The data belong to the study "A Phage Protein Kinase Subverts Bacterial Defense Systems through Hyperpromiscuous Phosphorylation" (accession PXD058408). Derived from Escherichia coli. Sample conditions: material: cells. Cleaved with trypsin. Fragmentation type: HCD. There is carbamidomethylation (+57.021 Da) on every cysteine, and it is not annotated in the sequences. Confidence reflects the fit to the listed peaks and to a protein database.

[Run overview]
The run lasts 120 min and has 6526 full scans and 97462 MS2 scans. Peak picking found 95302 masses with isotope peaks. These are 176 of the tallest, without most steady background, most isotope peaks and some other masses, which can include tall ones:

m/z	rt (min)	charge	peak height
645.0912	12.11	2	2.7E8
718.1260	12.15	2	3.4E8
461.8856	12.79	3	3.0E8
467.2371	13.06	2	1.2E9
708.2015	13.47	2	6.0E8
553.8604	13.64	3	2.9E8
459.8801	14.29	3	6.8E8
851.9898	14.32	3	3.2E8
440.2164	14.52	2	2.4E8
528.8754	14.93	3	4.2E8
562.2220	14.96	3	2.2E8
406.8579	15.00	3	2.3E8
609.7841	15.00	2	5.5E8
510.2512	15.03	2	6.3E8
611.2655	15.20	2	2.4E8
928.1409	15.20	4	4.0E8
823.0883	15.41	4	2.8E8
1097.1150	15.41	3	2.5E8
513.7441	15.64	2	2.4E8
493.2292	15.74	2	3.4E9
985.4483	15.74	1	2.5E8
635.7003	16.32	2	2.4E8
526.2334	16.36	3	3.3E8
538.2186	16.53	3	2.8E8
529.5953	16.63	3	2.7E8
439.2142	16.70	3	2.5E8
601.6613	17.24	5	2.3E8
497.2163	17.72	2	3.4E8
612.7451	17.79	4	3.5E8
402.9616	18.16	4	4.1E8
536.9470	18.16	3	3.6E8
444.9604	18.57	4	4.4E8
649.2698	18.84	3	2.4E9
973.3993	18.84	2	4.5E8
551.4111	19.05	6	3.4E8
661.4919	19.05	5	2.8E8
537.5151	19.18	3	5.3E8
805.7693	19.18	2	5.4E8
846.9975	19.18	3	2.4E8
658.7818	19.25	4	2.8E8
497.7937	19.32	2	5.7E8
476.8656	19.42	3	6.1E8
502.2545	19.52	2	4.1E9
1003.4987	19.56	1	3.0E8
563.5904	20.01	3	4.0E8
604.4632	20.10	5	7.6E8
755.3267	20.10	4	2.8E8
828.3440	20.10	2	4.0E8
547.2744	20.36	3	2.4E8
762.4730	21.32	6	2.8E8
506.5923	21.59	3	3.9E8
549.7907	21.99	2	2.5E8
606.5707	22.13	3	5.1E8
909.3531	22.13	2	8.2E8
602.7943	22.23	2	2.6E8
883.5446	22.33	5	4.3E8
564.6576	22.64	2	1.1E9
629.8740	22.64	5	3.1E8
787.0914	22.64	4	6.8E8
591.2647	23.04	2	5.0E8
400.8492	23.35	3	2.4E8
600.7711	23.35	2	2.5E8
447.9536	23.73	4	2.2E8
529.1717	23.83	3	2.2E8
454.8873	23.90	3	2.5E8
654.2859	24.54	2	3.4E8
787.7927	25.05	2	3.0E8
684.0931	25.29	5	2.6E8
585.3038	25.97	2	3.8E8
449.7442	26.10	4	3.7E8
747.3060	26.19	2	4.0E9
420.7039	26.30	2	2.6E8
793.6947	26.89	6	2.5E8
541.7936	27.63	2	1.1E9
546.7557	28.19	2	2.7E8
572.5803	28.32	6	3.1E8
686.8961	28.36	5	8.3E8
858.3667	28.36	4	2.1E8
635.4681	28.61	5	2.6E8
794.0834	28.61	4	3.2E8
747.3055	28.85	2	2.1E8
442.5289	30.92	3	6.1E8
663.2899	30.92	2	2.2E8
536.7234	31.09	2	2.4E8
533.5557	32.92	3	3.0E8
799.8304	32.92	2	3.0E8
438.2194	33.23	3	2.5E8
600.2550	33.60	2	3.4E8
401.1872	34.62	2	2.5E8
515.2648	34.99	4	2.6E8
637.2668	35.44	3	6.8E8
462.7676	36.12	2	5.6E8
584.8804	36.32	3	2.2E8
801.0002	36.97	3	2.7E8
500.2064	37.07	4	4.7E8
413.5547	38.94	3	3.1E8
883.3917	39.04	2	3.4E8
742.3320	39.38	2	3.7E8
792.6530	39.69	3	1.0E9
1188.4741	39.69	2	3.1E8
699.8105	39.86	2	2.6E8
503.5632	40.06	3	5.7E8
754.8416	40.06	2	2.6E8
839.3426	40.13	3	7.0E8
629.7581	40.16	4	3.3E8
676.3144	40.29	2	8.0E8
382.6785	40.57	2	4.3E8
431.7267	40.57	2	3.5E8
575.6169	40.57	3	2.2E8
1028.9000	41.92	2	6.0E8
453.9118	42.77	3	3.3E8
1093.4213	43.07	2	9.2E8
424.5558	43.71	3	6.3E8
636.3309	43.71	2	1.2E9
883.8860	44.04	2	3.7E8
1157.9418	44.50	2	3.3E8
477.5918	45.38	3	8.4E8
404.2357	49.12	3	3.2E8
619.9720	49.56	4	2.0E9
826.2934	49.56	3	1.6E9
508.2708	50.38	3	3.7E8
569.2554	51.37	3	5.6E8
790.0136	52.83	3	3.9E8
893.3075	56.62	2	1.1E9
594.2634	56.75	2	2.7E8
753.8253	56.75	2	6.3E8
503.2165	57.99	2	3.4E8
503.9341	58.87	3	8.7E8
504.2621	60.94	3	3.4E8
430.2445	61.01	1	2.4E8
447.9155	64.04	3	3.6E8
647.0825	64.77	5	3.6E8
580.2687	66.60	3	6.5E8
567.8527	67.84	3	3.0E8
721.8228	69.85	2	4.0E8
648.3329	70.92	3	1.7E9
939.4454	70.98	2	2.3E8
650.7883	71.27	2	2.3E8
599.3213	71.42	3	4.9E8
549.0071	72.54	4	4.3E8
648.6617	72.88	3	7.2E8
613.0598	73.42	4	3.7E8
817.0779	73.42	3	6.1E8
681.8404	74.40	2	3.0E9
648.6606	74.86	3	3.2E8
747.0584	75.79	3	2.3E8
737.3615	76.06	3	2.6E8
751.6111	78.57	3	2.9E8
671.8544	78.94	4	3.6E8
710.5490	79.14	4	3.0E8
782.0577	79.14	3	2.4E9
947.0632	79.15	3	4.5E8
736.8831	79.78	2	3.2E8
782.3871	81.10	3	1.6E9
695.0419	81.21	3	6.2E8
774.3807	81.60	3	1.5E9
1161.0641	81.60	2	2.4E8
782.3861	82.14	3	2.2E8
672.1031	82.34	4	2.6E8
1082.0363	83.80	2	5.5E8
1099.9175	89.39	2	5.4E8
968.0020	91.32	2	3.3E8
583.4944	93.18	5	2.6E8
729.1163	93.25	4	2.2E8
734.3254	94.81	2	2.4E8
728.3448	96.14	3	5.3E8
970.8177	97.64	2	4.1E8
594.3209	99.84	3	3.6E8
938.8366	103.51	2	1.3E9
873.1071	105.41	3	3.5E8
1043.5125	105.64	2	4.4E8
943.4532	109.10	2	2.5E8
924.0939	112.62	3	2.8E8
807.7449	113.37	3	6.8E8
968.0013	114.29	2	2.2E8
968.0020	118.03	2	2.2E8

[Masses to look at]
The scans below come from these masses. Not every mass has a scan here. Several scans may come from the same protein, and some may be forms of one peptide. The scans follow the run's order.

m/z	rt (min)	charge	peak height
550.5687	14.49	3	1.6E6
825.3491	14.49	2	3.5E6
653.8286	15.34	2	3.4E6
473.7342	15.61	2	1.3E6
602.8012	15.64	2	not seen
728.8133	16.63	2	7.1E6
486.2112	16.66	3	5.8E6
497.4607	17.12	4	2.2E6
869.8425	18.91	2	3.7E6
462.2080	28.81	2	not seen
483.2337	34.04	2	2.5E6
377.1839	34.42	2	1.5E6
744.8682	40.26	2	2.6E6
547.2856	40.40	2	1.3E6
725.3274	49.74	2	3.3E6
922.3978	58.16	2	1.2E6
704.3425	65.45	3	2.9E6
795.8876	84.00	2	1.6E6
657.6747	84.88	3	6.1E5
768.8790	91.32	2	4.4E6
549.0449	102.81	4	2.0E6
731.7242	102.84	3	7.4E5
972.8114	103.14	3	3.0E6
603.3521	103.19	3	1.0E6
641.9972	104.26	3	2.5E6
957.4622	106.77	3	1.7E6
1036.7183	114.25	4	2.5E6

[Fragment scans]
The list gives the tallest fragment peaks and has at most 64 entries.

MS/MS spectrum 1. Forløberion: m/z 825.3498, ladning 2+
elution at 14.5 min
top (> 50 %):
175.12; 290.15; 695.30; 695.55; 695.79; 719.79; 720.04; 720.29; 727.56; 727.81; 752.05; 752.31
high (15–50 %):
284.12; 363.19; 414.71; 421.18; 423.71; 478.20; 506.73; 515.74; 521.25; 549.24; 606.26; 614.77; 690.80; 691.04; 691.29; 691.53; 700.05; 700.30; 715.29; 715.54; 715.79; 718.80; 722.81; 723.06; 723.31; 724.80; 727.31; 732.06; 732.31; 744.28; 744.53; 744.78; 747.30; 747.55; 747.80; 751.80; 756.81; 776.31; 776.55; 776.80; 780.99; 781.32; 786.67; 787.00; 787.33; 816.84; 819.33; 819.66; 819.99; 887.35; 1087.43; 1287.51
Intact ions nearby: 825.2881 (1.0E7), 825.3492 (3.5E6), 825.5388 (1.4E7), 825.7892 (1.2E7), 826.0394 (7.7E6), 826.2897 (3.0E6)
Peak annotations: 363.19 = y3 | 887.35 = b7 | 1087.43 = b9 | 1287.51 = b11 | 816.84 = parent-NH3²⁺
Best match: NREEENDAEAESEK (strong)
Source protein: Sec-independent protein translocase protein TatC (tatC, P69424)

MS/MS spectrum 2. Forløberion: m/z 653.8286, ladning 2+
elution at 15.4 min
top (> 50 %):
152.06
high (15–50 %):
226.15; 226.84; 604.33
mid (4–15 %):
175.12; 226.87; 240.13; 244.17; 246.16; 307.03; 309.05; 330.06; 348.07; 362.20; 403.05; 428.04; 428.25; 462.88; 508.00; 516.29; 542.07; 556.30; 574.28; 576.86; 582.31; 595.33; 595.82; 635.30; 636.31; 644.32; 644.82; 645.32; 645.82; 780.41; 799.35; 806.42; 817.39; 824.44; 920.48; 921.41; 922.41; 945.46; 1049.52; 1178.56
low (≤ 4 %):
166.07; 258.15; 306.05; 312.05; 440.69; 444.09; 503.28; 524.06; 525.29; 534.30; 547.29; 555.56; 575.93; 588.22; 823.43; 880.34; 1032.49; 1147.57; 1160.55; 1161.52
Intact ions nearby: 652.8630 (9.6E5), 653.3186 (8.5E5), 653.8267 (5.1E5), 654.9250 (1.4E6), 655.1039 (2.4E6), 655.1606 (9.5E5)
Peak annotations: 362.20 = y3 | 920.48 = y8 | 1049.52 = y9 | 1178.56 = y10 | 258.15 = b2 | 817.39 = b7 | 945.46 = b8 | 1032.49 = b9 | 1160.55 = b10 | 1161.52 = y10-NH3 | 240.13 = b2-H2O | 644.82 = parent-H2O²⁺ | 645.32 = parent-NH3²⁺
Best match: KEESETLQSQK (very strong)
Source protein: Cell division protein FtsN (ftsN, P29131)

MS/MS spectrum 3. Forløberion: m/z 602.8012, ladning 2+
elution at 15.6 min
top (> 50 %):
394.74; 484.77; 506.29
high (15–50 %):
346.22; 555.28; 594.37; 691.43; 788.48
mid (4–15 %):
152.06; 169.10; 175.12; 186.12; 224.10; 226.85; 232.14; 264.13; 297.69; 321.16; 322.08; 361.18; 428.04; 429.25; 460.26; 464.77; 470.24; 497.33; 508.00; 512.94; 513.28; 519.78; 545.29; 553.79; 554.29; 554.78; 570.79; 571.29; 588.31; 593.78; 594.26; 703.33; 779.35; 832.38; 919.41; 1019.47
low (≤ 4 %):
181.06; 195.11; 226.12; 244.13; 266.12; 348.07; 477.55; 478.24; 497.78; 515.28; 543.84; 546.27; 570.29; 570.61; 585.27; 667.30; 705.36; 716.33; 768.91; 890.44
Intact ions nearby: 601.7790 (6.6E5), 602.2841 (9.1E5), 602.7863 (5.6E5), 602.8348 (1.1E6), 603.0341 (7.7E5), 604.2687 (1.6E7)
Peak annotations: 175.12 = y1 | 705.36 = y6 | 890.44 = y8 | 1019.47 = y9 | 186.12 = b2 | 169.10 = b2-NH3
Best match: GKENADSTLNR (strong)
Source protein: Cell division protein FtsN (ftsN, P29131)

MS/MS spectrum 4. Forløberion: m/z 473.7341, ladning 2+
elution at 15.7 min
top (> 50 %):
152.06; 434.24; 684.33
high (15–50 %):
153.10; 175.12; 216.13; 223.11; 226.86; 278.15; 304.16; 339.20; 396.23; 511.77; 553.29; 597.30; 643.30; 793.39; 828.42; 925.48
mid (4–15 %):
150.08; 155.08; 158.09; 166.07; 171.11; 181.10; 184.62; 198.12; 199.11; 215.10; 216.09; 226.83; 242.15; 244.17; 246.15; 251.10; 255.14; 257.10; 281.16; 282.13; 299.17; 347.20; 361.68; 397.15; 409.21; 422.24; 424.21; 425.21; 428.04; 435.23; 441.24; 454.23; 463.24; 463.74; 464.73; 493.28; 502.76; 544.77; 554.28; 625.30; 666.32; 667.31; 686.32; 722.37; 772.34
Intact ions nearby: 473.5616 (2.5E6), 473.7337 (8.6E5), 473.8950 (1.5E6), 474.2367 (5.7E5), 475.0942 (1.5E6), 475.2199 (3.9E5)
Peak annotations: 175.12 = y1 | 304.16 = y2 | 409.21 = y6²⁺ | 643.30 = b5 | 772.34 = b6 | 158.09 = y1-NH3 | 625.30 = b5-H2O | 464.73 = parent-H2O²⁺
Best match: ERELDER (strong)
Source protein: Cytosol aminopeptidase (pepA, P68768)

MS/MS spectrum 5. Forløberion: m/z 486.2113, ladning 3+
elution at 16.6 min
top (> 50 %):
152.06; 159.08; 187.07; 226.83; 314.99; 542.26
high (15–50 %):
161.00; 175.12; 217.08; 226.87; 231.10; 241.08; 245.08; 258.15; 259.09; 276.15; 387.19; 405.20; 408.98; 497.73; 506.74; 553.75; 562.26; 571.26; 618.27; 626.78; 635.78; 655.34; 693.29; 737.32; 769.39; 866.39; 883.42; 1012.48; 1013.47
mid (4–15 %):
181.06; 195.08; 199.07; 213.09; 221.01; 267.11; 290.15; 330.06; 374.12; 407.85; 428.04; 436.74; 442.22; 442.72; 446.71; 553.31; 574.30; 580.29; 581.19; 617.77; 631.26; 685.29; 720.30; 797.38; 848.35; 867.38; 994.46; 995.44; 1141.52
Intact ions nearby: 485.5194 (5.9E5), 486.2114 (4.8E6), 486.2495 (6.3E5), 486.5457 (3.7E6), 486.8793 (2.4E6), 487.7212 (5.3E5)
Peak annotations: 276.15 = y2 | 405.20 = y3 | 542.26 = y4 | 655.34 = y5 | 769.39 = y6 | 883.42 = y7 | 442.22 = y7²⁺ | 1012.48 = y8 | 506.74 = y8²⁺ | 1141.52 = y9 | 571.26 = y9²⁺ | 635.78 = y10²⁺ | 693.29 = y11²⁺ | 187.07 = b2 | 258.15 = y2-H2O | 387.19 = y3-H2O | 866.39 = y7-NH3 | 994.46 = y8-H2O | 995.44 = y8-NH3 | 497.73 = y8-H2O²⁺ | 562.26 = y9-H2O²⁺ | 626.78 = y10-H2O²⁺ | 159.08 = a2 | 217.08 = int. DE-CO | 231.10 = int. EE-CO | 241.08 = int. EE-H2O | 245.08 = int. DE | 259.09 = int. EE | 267.11 = int. HE | 374.12 = int. DEE | 442.72 = y7²⁺ M+1
Best match: ADEEENNLHEEK (very strong)
Source protein: Formate dehydrogenase-O iron-sulfur subunit (fdoH, P0AAJ5)

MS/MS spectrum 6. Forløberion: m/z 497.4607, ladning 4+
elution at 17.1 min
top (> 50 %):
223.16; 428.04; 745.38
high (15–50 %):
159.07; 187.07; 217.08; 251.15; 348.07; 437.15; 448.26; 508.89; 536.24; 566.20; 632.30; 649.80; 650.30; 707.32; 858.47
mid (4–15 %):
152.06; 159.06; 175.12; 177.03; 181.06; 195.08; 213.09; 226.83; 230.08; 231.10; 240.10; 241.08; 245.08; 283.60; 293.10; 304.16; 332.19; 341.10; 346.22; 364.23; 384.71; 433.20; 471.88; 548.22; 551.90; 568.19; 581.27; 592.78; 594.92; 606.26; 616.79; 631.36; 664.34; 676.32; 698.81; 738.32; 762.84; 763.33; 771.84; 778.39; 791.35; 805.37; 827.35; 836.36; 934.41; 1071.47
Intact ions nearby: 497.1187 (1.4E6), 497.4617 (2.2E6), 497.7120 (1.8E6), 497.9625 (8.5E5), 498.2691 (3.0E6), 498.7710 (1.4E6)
Compared with scan 5, the neutral mass is about 530.20 Da heavier. The peaks in common include scan 5's b2. Shifted by that mass, divided by the ion's charge: that scan's y7²⁺ to 707.32 (y11²⁺ here), y8²⁺ to 771.84 (y12²⁺ here), y9²⁺ to 836.36 (y13²⁺ here).
Peak annotations: 175.12 = y1 | 304.16 = y2 | 433.20 = y3 | 676.32 = y5 | 805.37 = y6 | 934.41 = y7 | 1071.47 = y8 | 536.24 = y8²⁺ | 592.78 = y9²⁺ | 649.80 = y10²⁺ | 707.32 = y11²⁺ | 471.88 = y11³⁺ | 771.84 = y12²⁺ | 836.36 = y13²⁺ | 187.07 = b2 | 762.84 = y12-H2O²⁺ | 763.33 = y12-NH3²⁺ | 827.35 = y13-H2O²⁺ | 159.07 = a2 | 650.30 = y10²⁺ M+1
Best match: ADEEEN(deam)NLHEEKDEER (moderate) / ADEEENN(deam)LHEEKDEER (very weak)
These differ only in where the modification sits.
Source protein: Formate dehydrogenase-O iron-sulfur subunit (fdoH, P0AAJ5)

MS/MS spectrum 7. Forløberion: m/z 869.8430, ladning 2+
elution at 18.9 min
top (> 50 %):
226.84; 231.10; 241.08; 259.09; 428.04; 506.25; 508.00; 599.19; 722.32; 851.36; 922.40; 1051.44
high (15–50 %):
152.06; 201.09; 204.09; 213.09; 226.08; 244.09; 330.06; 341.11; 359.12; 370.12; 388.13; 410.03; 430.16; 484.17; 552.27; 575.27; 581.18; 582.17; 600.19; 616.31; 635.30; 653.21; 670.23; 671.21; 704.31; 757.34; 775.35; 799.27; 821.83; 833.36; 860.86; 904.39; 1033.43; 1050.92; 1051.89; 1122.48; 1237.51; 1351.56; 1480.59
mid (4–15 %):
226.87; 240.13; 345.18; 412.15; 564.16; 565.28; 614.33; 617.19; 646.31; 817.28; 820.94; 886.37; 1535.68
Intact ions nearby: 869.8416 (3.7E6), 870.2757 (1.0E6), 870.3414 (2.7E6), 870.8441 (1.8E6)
Peak annotations: 506.25 = y4 | 722.32 = y6 | 851.36 = y7 | 922.40 = y8 | 1051.44 = y9 | 1122.48 = y10 | 1237.51 = y11 | 1351.56 = y12 | 1480.59 = y13 | 259.09 = b2 | 388.13 = b3 | 817.28 = b7 | 704.31 = y6-H2O | 833.36 = y7-H2O | 904.39 = y8-H2O | 1033.43 = y9-H2O | 241.08 = b2-H2O | 370.12 = b3-H2O | 484.17 = b4-H2O | 599.19 = b5-H2O | 670.23 = b6-H2O | 671.21 = b6-NH3 | 799.27 = b7-H2O | 231.10 = a2 | 201.09 = int. AE | 226.08 = int. EN-H2O | 244.09 = int. EN | 341.11 = int. END-H2O | 345.18 = int. SEK | 359.12 = int. END | 430.16 = int. ENDA
Best match: EEENDAEAESEKTEE (very strong)
Source protein: Sec-independent protein translocase protein TatC (tatC, P69424)

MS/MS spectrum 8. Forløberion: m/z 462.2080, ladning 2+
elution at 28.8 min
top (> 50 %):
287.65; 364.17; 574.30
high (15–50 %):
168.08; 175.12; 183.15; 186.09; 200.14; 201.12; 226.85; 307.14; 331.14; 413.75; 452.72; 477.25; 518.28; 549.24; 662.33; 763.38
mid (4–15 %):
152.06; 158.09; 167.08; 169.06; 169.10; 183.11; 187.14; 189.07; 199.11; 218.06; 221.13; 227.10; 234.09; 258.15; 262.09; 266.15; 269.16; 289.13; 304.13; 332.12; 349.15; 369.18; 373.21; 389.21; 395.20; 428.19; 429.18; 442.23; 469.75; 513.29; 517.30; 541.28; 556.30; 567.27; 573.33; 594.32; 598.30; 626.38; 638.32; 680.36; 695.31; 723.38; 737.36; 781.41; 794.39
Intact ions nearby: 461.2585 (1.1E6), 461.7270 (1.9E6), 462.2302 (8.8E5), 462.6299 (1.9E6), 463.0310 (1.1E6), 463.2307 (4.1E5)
Peak annotations: 175.12 = y1 | 389.21 = y3 | 549.24 = y4 | 662.33 = y5 | 763.38 = y6 | 262.09 = b2 | 158.09 = y1-NH3 | 234.09 = a2
Best match: CTLCVDR (strong)
Source protein: Formate dehydrogenase-O iron-sulfur subunit (fdoH, P0AAJ5) (or a close relative)
Likely co-fragmented peptide: QGYPIGCK, charge 2, m/z 461.73; its peaks: 186.09 = b2 | 307.14 = y2 | 349.15 = b3 | 364.17 = y3 | 477.25 = y4 | 574.30 = y5 | 737.36 = y6

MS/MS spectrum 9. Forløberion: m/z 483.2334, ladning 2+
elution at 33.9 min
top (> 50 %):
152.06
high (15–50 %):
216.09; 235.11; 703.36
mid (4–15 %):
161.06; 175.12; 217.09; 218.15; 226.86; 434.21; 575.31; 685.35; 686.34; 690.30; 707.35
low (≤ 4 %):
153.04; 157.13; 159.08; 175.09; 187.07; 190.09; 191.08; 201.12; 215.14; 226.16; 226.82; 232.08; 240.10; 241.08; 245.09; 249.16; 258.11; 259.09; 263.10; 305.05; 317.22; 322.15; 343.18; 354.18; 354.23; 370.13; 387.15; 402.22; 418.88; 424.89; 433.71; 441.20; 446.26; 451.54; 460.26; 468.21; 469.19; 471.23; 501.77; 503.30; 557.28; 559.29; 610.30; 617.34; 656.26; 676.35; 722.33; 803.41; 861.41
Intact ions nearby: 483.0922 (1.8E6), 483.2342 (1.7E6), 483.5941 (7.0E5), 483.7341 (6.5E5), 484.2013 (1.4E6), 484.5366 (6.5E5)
Peak annotations: 218.15 = y2 | 317.22 = y3 | 446.26 = y4 | 575.31 = y5 | 703.36 = y6 | 263.10 = b2 | 201.12 = y2-NH3 | 557.28 = y5-H2O | 685.35 = y6-H2O | 686.34 = y6-NH3 | 343.18 = y6-H2O²⁺ | 245.09 = b2-H2O | 235.11 = a2 | 387.15 = int. QEE
Best match: DFQEEVAK (very strong)
Source protein: Formate dehydrogenase-O iron-sulfur subunit (fdoH, P0AAJ5)

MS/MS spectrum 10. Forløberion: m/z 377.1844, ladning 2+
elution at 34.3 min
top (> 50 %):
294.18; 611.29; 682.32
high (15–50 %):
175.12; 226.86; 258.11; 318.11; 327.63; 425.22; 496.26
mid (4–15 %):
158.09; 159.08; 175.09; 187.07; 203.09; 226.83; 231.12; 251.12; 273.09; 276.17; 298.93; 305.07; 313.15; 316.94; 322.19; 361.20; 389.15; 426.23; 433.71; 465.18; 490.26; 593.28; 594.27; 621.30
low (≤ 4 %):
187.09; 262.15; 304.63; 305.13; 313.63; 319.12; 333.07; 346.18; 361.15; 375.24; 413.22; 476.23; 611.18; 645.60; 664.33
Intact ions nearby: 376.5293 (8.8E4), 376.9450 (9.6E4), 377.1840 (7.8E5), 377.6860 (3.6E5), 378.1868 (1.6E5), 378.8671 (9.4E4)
Peak annotations: 294.18 = y2 | 425.22 = y3 | 496.26 = y4 | 611.29 = y5 | 682.32 = y6 | 258.11 = b3 | 276.17 = y2-H2O | 593.28 = y5-H2O | 159.08 = int. AD-CO | 175.09 = int. AM-CO | 187.07 = int. AD | 203.09 = int. AM | 318.11 = int. DAM | 389.15 = int. ADAM | 465.18 = int. DAMF
Best match: AADAMFK (very strong)
Source protein: Cell division coordinator CpoB (cpoB, P45955)

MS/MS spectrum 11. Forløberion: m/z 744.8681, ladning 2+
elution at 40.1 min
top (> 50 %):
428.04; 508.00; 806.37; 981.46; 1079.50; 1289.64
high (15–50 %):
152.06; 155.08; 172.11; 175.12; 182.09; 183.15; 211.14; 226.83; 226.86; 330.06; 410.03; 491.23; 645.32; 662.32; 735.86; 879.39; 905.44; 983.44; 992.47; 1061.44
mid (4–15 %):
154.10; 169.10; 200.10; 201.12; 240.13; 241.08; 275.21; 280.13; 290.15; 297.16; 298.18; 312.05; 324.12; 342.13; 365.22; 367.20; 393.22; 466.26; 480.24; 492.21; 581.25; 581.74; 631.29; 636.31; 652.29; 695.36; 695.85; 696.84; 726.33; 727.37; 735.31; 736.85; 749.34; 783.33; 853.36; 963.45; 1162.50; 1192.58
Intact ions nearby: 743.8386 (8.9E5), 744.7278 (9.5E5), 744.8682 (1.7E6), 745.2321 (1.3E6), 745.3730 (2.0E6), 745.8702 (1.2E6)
Peak annotations: 175.12 = y1 | 290.15 = y2 | 662.32 = y6 | 749.34 = y7 | 806.37 = y8 | 905.44 = y9 | 992.47 = y10 | 1079.50 = y11 | 1192.58 = y12 | 1289.64 = y13 | 645.32 = y13²⁺ | 200.10 = b2 | 297.16 = b3 | 636.31 = y13-H2O²⁺ | 182.09 = b2-H2O | 280.13 = b3-NH3 | 393.22 = b4-NH3 | 480.24 = b5-NH3 | 172.11 = a2 | 735.86 = parent-H2O²⁺ | 169.10 = int. AP | 183.15 = int. PI-CO | 201.12 = int. IS | 211.14 = int. PI | 298.18 = int. PIS
Best match: QAPISSVGSGSVEDR (very strong)
Source protein: Cell division coordinator CpoB (cpoB, P45955)

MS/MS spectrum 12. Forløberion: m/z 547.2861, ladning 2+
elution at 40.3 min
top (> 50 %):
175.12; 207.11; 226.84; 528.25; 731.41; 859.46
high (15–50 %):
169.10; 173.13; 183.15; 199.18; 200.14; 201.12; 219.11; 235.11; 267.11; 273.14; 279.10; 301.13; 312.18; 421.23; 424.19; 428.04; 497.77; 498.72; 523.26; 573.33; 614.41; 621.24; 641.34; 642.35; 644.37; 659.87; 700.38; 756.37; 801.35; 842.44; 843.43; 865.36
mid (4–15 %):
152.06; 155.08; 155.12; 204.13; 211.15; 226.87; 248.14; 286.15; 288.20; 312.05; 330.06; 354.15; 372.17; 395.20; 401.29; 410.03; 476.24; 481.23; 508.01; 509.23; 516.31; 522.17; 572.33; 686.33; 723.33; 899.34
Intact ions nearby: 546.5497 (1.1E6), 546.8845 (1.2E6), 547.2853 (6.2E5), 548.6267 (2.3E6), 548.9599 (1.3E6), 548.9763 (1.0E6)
Peak annotations: 175.12 = y1 | 288.20 = y2 | 401.29 = y3 | 516.31 = y4 | 644.37 = y5 | 731.41 = y6 | 859.46 = y7 | 235.11 = b2 | 842.44 = y7-NH3 | 421.23 = y7-H2O²⁺ | 207.11 = a2
Best match: AYQSQDIIR (very strong)
Source protein: Formate dehydrogenase-O iron-sulfur subunit (fdoH, P0AAJ5)

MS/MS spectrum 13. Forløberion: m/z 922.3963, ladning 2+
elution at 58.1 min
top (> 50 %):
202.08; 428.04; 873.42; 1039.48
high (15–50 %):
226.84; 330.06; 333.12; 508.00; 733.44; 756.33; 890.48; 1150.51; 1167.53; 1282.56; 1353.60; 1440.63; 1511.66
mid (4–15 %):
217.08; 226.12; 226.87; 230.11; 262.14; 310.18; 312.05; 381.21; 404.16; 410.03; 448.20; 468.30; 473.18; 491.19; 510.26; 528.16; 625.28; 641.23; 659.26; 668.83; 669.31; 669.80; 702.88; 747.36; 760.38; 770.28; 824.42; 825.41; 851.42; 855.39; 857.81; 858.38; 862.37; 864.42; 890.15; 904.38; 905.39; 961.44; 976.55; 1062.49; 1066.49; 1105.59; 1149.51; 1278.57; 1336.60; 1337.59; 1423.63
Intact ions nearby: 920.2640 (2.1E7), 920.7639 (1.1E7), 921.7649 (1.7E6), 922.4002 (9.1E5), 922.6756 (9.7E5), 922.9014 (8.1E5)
Peak annotations: 310.18 = y2 | 381.21 = y3 | 510.26 = y4 | 625.28 = y5 | 756.33 = y6 | 855.39 = y7 | 1039.48 = y9 | 1167.53 = y10 | 1282.56 = y11 | 1353.60 = y12 | 1440.63 = y13 | 1511.66 = y14 | 202.08 = b2 | 333.12 = b3 | 404.16 = b4 | 491.19 = b5 | 1149.51 = y10-H2O | 1150.51 = y10-NH3 | 473.18 = b5-H2O | 226.12 = int. QP | 230.11 = int. ASA
Best match: SNMASADQPSVMDEAYK (very strong)
Source protein: ECA polysaccharide chain length modulation protein (wzzE, P0AG01)

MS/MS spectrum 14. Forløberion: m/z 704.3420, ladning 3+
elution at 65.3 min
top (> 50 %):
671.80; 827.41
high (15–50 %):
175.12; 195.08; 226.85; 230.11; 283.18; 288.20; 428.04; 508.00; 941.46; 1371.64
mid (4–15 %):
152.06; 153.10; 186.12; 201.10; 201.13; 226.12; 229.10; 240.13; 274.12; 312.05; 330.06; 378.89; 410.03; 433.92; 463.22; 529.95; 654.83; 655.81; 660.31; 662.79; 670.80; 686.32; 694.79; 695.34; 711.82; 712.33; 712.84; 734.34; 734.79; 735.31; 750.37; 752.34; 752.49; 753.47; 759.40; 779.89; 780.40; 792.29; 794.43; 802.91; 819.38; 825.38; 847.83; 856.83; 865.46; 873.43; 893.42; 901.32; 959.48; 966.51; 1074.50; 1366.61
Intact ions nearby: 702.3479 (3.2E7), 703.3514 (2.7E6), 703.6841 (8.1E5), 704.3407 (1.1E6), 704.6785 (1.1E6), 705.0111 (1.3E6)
Peak annotations: 175.12 = y1 | 288.20 = y2 | 759.40 = y6 | 959.48 = y8 | 1074.50 = y9 | 1371.64 = y12 | 686.32 = y12²⁺ | 750.37 = y13²⁺ | 827.41 = y15²⁺ | 941.46 = y17²⁺ | 230.11 = b2 | 283.18 = int. PGK
Best match: TQPMPGKPAEDAENELDIR (very strong)
Source protein: ECA polysaccharide chain length modulation protein (wzzE, P0AG01)

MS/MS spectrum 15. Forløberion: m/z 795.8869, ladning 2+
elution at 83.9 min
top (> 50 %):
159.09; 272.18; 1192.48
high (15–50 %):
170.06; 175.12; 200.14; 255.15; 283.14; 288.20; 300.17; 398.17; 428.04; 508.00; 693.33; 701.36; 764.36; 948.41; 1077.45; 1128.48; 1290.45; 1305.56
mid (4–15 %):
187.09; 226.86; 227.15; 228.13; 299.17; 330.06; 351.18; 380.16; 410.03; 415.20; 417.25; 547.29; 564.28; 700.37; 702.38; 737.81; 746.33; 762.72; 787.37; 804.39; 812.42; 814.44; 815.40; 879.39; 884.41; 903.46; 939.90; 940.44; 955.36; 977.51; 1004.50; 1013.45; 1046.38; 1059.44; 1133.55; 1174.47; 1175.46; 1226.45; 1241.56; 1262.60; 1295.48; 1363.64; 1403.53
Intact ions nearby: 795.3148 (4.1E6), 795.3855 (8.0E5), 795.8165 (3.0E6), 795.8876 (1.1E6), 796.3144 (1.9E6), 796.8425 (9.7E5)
Peak annotations: 547.29 = y4 | 804.39 = y6 | 903.46 = y7 | 1004.50 = y8 | 1133.55 = y9 | 1262.60 = y10 | 1363.64 = y11 | 228.13 = b2 | 787.37 = b7 | 200.14 = a2 | 159.09 = imm. W
Best match: LNTEETVQEWVDK (very strong)
Source protein: Tyrosine--tRNA ligase (tyrS, P0AGK0)

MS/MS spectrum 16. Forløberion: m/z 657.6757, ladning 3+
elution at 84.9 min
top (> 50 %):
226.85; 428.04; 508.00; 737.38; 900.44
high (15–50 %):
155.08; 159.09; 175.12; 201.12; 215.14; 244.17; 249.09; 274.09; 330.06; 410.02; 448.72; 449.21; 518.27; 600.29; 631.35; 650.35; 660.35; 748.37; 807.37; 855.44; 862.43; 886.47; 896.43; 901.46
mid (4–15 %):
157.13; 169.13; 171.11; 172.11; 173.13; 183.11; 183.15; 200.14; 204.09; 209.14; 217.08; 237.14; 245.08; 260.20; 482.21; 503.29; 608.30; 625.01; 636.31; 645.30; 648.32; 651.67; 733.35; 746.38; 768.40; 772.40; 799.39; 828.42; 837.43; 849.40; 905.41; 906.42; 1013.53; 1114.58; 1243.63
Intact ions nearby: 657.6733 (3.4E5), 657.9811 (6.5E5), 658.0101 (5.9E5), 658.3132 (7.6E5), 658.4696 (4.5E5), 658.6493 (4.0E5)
Peak annotations: 260.20 = y2 | 503.29 = y4 | 650.35 = y5 | 737.38 = y6 | 900.44 = y7 | 1013.53 = y8 | 1114.58 = y9 | 1243.63 = y10 | 772.40 = y13²⁺ | 886.47 = y15²⁺ | 600.29 = b6 | 828.42 = y14-NH3²⁺ | 172.11 = a2 | 651.67 = parent-H2O³⁺
Best match: QAVETAKETLYSFDQLK (very strong)
Source protein: Cytosol aminopeptidase (pepA, P68768)

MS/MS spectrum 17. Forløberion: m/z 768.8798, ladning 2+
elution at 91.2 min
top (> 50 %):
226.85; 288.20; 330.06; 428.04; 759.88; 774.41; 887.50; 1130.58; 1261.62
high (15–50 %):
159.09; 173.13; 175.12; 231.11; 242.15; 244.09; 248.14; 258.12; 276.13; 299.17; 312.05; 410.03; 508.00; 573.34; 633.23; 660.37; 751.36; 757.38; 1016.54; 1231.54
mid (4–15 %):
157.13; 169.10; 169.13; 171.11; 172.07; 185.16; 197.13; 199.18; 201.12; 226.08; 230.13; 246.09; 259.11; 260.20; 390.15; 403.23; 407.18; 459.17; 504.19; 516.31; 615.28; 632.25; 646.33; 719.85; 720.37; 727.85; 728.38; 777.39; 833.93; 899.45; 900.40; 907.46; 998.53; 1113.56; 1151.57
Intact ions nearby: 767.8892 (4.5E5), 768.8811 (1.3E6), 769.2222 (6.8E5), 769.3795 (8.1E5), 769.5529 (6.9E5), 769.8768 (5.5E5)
Peak annotations: 175.12 = y1 | 288.20 = y2 | 403.23 = y3 | 573.34 = y5 | 660.37 = y6 | 774.41 = y7 | 887.50 = y8 | 1016.54 = y9 | 1130.58 = y10 | 1261.62 = y11 | 276.13 = b2 | 407.18 = b3 | 757.38 = y7-NH3 | 998.53 = y9-H2O | 1113.56 = y10-NH3 | 258.12 = b2-H2O | 259.11 = b2-NH3 | 390.15 = b3-NH3 | 504.19 = b4-NH3 | 632.25 = b5-H2O | 633.23 = b5-NH3 | 1231.54 = b11-H2O | 248.14 = a2 | 759.88 = parent-H2O²⁺ | 171.11 = int. GL | 226.08 = int. NE-H2O | 244.09 = int. NE | 246.09 = int. MN
Best match: QFMNELNSGLDLR (very strong)
Source protein: Cytidine deaminase (cdd, P0ABF6)

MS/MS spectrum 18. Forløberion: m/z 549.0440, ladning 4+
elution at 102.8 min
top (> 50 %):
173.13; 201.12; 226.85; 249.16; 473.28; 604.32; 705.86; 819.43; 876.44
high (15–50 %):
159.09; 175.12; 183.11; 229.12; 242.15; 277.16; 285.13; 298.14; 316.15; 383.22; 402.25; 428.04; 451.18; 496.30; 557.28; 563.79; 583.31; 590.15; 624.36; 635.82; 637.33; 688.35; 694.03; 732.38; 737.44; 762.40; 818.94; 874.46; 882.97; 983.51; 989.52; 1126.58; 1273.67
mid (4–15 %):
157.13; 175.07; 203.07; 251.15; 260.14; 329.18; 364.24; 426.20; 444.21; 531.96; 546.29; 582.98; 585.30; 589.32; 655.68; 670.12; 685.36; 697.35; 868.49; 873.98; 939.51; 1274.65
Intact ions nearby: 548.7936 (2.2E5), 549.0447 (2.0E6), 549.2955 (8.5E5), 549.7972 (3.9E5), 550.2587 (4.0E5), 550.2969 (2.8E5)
Peak annotations: 175.12 = y1 | 402.25 = y3 | 473.28 = y4 | 604.32 = y5 | 732.38 = y6 | 876.44 = y8 | 989.52 = y9 | 1126.58 = y10 | 563.79 = y10²⁺ | 637.33 = y11²⁺ | 705.86 = y12²⁺ | 762.40 = y13²⁺ | 818.94 = y14²⁺ | 546.29 = y14³⁺ | 882.97 = y15²⁺ | 939.51 = y16²⁺ | 655.68 = y17³⁺ | 694.03 = y18³⁺ | 229.12 = b2 | 316.15 = b3 | 697.35 = y12-NH3²⁺ | 874.46 = y15-NH3²⁺ | 298.14 = b3-H2O | 201.12 = a2 | 175.07 = int. DS-CO | 203.07 = int. DS | 242.15 = int. LQ | 251.15 = int. LH | 285.13 = int. HF | 329.18 = int. SLQ | 364.24 = int. LLH | 444.21 = int. DSLQ
Best match: LDSLQLLHFHLGSQMANIR (very strong)
Source protein: Biosynthetic arginine decarboxylase (speA, Q8XCX9)
Likely co-fragmented peptide: YIVTWDMLQIHAR, charge 3, m/z 549.29; its peaks: 277.16 = b2 | 496.30 = y4 | 624.36 = y5 | 737.44 = y6 | 983.51 = y8

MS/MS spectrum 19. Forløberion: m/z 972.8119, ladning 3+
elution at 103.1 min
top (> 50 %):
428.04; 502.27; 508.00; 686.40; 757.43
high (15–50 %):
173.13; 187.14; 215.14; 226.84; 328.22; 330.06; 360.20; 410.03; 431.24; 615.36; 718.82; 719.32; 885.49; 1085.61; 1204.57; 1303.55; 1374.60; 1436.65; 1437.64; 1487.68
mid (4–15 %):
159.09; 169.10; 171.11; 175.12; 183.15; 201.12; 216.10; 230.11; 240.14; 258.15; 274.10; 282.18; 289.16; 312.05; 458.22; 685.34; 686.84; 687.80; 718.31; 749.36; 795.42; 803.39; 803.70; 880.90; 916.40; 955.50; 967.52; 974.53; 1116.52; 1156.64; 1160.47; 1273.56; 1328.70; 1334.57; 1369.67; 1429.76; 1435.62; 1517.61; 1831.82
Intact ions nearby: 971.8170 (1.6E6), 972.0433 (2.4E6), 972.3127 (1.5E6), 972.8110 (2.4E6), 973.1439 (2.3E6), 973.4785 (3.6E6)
Peak annotations: 175.12 = y1 | 289.16 = y2 | 360.20 = y3 | 431.24 = y4 | 502.27 = y5 | 615.36 = y6 | 686.40 = y7 | 757.43 = y8 | 885.49 = y9 | 1085.61 = y11 | 1156.64 = y12 | 1328.70 = y14 | 1429.76 = y15 | 215.14 = b2 | 328.22 = b3 | 1303.55 = b11 | 1374.60 = b12 | 687.80 = b12²⁺ | 1487.68 = b13 | 880.90 = b16²⁺ | 1831.82 = b17 | 955.50 = y10-NH3 | 187.14 = a2 | 173.13 = int. LS-CO | 201.12 = int. LS | 216.10 = int. SQ | 274.10 = int. TGD
Best match: TLLMDEQDHGYALTGDALSQAAIAAANR (very strong)
Source protein: Cytidine deaminase (cdd, P0ABF6)

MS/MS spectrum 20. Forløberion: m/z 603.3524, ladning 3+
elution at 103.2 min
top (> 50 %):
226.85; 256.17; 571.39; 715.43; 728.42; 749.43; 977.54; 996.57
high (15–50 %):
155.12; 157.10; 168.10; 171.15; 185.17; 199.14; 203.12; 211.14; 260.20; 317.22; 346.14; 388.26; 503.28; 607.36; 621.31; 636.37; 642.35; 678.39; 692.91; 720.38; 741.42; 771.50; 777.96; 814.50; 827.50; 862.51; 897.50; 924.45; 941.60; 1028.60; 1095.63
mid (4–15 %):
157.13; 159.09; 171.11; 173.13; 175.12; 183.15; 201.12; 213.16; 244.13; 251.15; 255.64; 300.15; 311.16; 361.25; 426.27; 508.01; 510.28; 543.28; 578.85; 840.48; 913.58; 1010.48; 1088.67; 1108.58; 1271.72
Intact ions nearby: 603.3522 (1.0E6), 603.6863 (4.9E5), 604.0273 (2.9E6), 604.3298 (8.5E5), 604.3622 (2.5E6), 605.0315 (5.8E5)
Peak annotations: 361.25 = y3 | 571.39 = y5 | 771.50 = y7 | 941.60 = y9 | 1088.67 = y10 | 715.43 = y13²⁺ | 251.15 = b2 | 621.31 = b5 | 311.16 = b5²⁺ | 720.38 = b6 | 510.28 = b9-H2O²⁺
Best match: LHQNQVFGLTVPLITK (very strong)
Source protein: Tyrosine--tRNA ligase (tyrS, P0AGK0)
Likely co-fragmented peptide: GVVVAIDKDVVLVDAGLK, charge 3, m/z 604.03; its peaks: 157.10 = b2 | 256.17 = b3 | 260.20 = y2 | 317.22 = y3 | 388.26 = y4 | 426.27 = b5 | 503.28 = y5 | 814.50 = y8 | 897.50 = b9 | 913.58 = y9 | 996.57 = b10 | 1028.60 = y10 | 1271.72 = y12

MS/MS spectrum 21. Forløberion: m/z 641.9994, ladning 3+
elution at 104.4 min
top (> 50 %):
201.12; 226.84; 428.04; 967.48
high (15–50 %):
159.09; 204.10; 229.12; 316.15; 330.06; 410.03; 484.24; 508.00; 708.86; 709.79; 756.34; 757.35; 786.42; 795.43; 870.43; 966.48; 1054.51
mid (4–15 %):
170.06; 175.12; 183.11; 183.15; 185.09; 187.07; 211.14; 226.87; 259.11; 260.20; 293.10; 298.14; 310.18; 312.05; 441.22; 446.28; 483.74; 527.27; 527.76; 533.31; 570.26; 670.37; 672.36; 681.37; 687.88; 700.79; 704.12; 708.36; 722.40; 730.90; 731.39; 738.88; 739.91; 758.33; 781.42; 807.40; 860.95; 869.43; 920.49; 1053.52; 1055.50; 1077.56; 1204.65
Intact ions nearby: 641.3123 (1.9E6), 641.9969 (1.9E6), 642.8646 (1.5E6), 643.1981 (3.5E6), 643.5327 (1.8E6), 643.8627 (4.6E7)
Peak annotations: 204.10 = y2 | 229.12 = b2 | 316.15 = b3 | 1204.65 = b10 | 687.88 = b12²⁺ | 731.39 = b13²⁺ | 795.43 = b14²⁺ | 860.95 = b15²⁺ | 187.07 = y2-NH3 | 298.14 = b3-H2O | 722.40 = b13-H2O²⁺ | 786.42 = b14-H2O²⁺ | 201.12 = a2
Best match: LDSLQLLHFHLGSQMAN (very strong)
Source protein: Biosynthetic arginine decarboxylase (speA, Q8XCX9)

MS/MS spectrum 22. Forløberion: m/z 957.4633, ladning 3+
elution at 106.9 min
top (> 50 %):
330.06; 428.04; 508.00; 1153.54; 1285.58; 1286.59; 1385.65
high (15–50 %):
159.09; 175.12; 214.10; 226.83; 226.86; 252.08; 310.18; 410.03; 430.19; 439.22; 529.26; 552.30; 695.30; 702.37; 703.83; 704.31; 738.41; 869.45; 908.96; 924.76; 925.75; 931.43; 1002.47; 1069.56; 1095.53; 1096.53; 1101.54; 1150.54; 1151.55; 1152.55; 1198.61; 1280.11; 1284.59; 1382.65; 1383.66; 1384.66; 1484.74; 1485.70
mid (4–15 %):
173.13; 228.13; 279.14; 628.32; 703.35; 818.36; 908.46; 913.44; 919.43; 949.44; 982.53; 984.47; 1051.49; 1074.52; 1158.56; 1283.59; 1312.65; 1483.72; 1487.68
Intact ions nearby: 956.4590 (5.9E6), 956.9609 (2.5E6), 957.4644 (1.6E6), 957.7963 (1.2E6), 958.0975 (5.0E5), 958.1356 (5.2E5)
Peak annotations: 310.18 = y2 | 439.22 = y3 | 552.30 = y4 | 738.41 = y6 | 869.45 = y7 | 982.53 = y8 | 1069.56 = y9 | 1198.61 = y10 | 1312.65 = y11 | 931.43 = b8 | 1002.47 = b9 | 1101.54 = b10 | 1158.56 = b11 | 913.44 = b8-H2O | 984.47 = b9-H2O
Best match: ELGMHSYLAVGQGSQNESLMSVIEYK (very strong)
Source protein: Cytosol aminopeptidase (pepA, P68768)

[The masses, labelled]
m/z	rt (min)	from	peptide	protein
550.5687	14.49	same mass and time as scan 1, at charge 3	NREEENDAEAESEK	tatC
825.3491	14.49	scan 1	NREEENDAEAESEK	tatC
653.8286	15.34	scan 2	KEESETLQSQK	ftsN
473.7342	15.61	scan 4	ERELDER	pepA
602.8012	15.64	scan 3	GKENADSTLNR	ftsN
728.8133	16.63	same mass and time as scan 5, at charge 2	ADEEENNLHEEK	fdoH
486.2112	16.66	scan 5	ADEEENNLHEEK	fdoH
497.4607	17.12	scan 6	ADEEEN(deam)NLHEEKDEER (site uncertain)	fdoH
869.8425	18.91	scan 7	EEENDAEAESEKTEE	tatC
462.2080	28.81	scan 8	CTLCVDR	fdoH (or a close relative)
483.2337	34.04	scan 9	DFQEEVAK	fdoH
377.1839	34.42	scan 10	AADAMFK	cpoB
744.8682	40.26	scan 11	QAPISSVGSGSVEDR	cpoB
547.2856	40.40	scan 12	AYQSQDIIR	fdoH
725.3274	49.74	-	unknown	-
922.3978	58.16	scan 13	SNMASADQPSVMDEAYK	wzzE
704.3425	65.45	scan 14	TQPMPGKPAEDAENELDIR	wzzE
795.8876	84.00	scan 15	LNTEETVQEWVDK	tyrS
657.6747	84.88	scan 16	QAVETAKETLYSFDQLK	pepA
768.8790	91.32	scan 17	QFMNELNSGLDLR	cdd
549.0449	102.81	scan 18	LDSLQLLHFHLGSQMANIR	speA
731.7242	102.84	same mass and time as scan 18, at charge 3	LDSLQLLHFHLGSQMANIR	speA
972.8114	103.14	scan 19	TLLMDEQDHGYALTGDALSQAAIAAANR	cdd
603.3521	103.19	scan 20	LHQNQVFGLTVPLITK	tyrS
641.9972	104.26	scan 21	LDSLQLLHFHLGSQMAN	speA
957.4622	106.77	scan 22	ELGMHSYLAVGQGSQNESLMSVIEYK	pepA
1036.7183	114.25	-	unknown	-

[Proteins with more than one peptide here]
- Scans 1 and 7: 2 peptides of Sec-independent protein translocase protein TatC (tatC, P69424). These scans cover residues 242-258 of its 258 residues.
- Scans 2 and 3: 2 peptides of Cell division protein FtsN (ftsN, P29131). These scans cover residues 59-69 and 293-303 of its 319 residues.
- Scans 4, 16 and 22: 3 peptides of Cytosol aminopeptidase (pepA, P68768). These scans cover residues 81-87, 128-144 and 230-255 of its 503 residues.
- Scans 5, 6, 8, 9 and 12: 5 peptides of Formate dehydrogenase-O iron-sulfur subunit (fdoH, P0AAJ5). These scans cover residues 2-10, 25-32, 160-166 and 284-299 of its 300 residues. 1 of the peptides could also come from a close relative.
- Scans 10 and 11: 2 peptides of Cell division coordinator CpoB (cpoB, P45955). These scans cover residues 27-41 and 216-222 of its 263 residues.
- Scans 13 and 14: 2 peptides of ECA polysaccharide chain length modulation protein (wzzE, P0AG01). These scans cover residues 2-20 and 86-102 of its 348 residues.
- Scans 15 and 20: 2 peptides of Tyrosine--tRNA ligase (tyrS, P0AGK0). These scans cover residues 91-103 and 215-230 of its 424 residues.
- Scans 17 and 19: 2 peptides of Cytidine deaminase (cdd, P0ABF6). These scans cover residues 134-146 and 174-201 of its 294 residues.
- Scans 18 and 21: 2 peptides of Biosynthetic arginine decarboxylase (speA, Q8XCX9). These scans cover residues 263-281 of its 658 residues.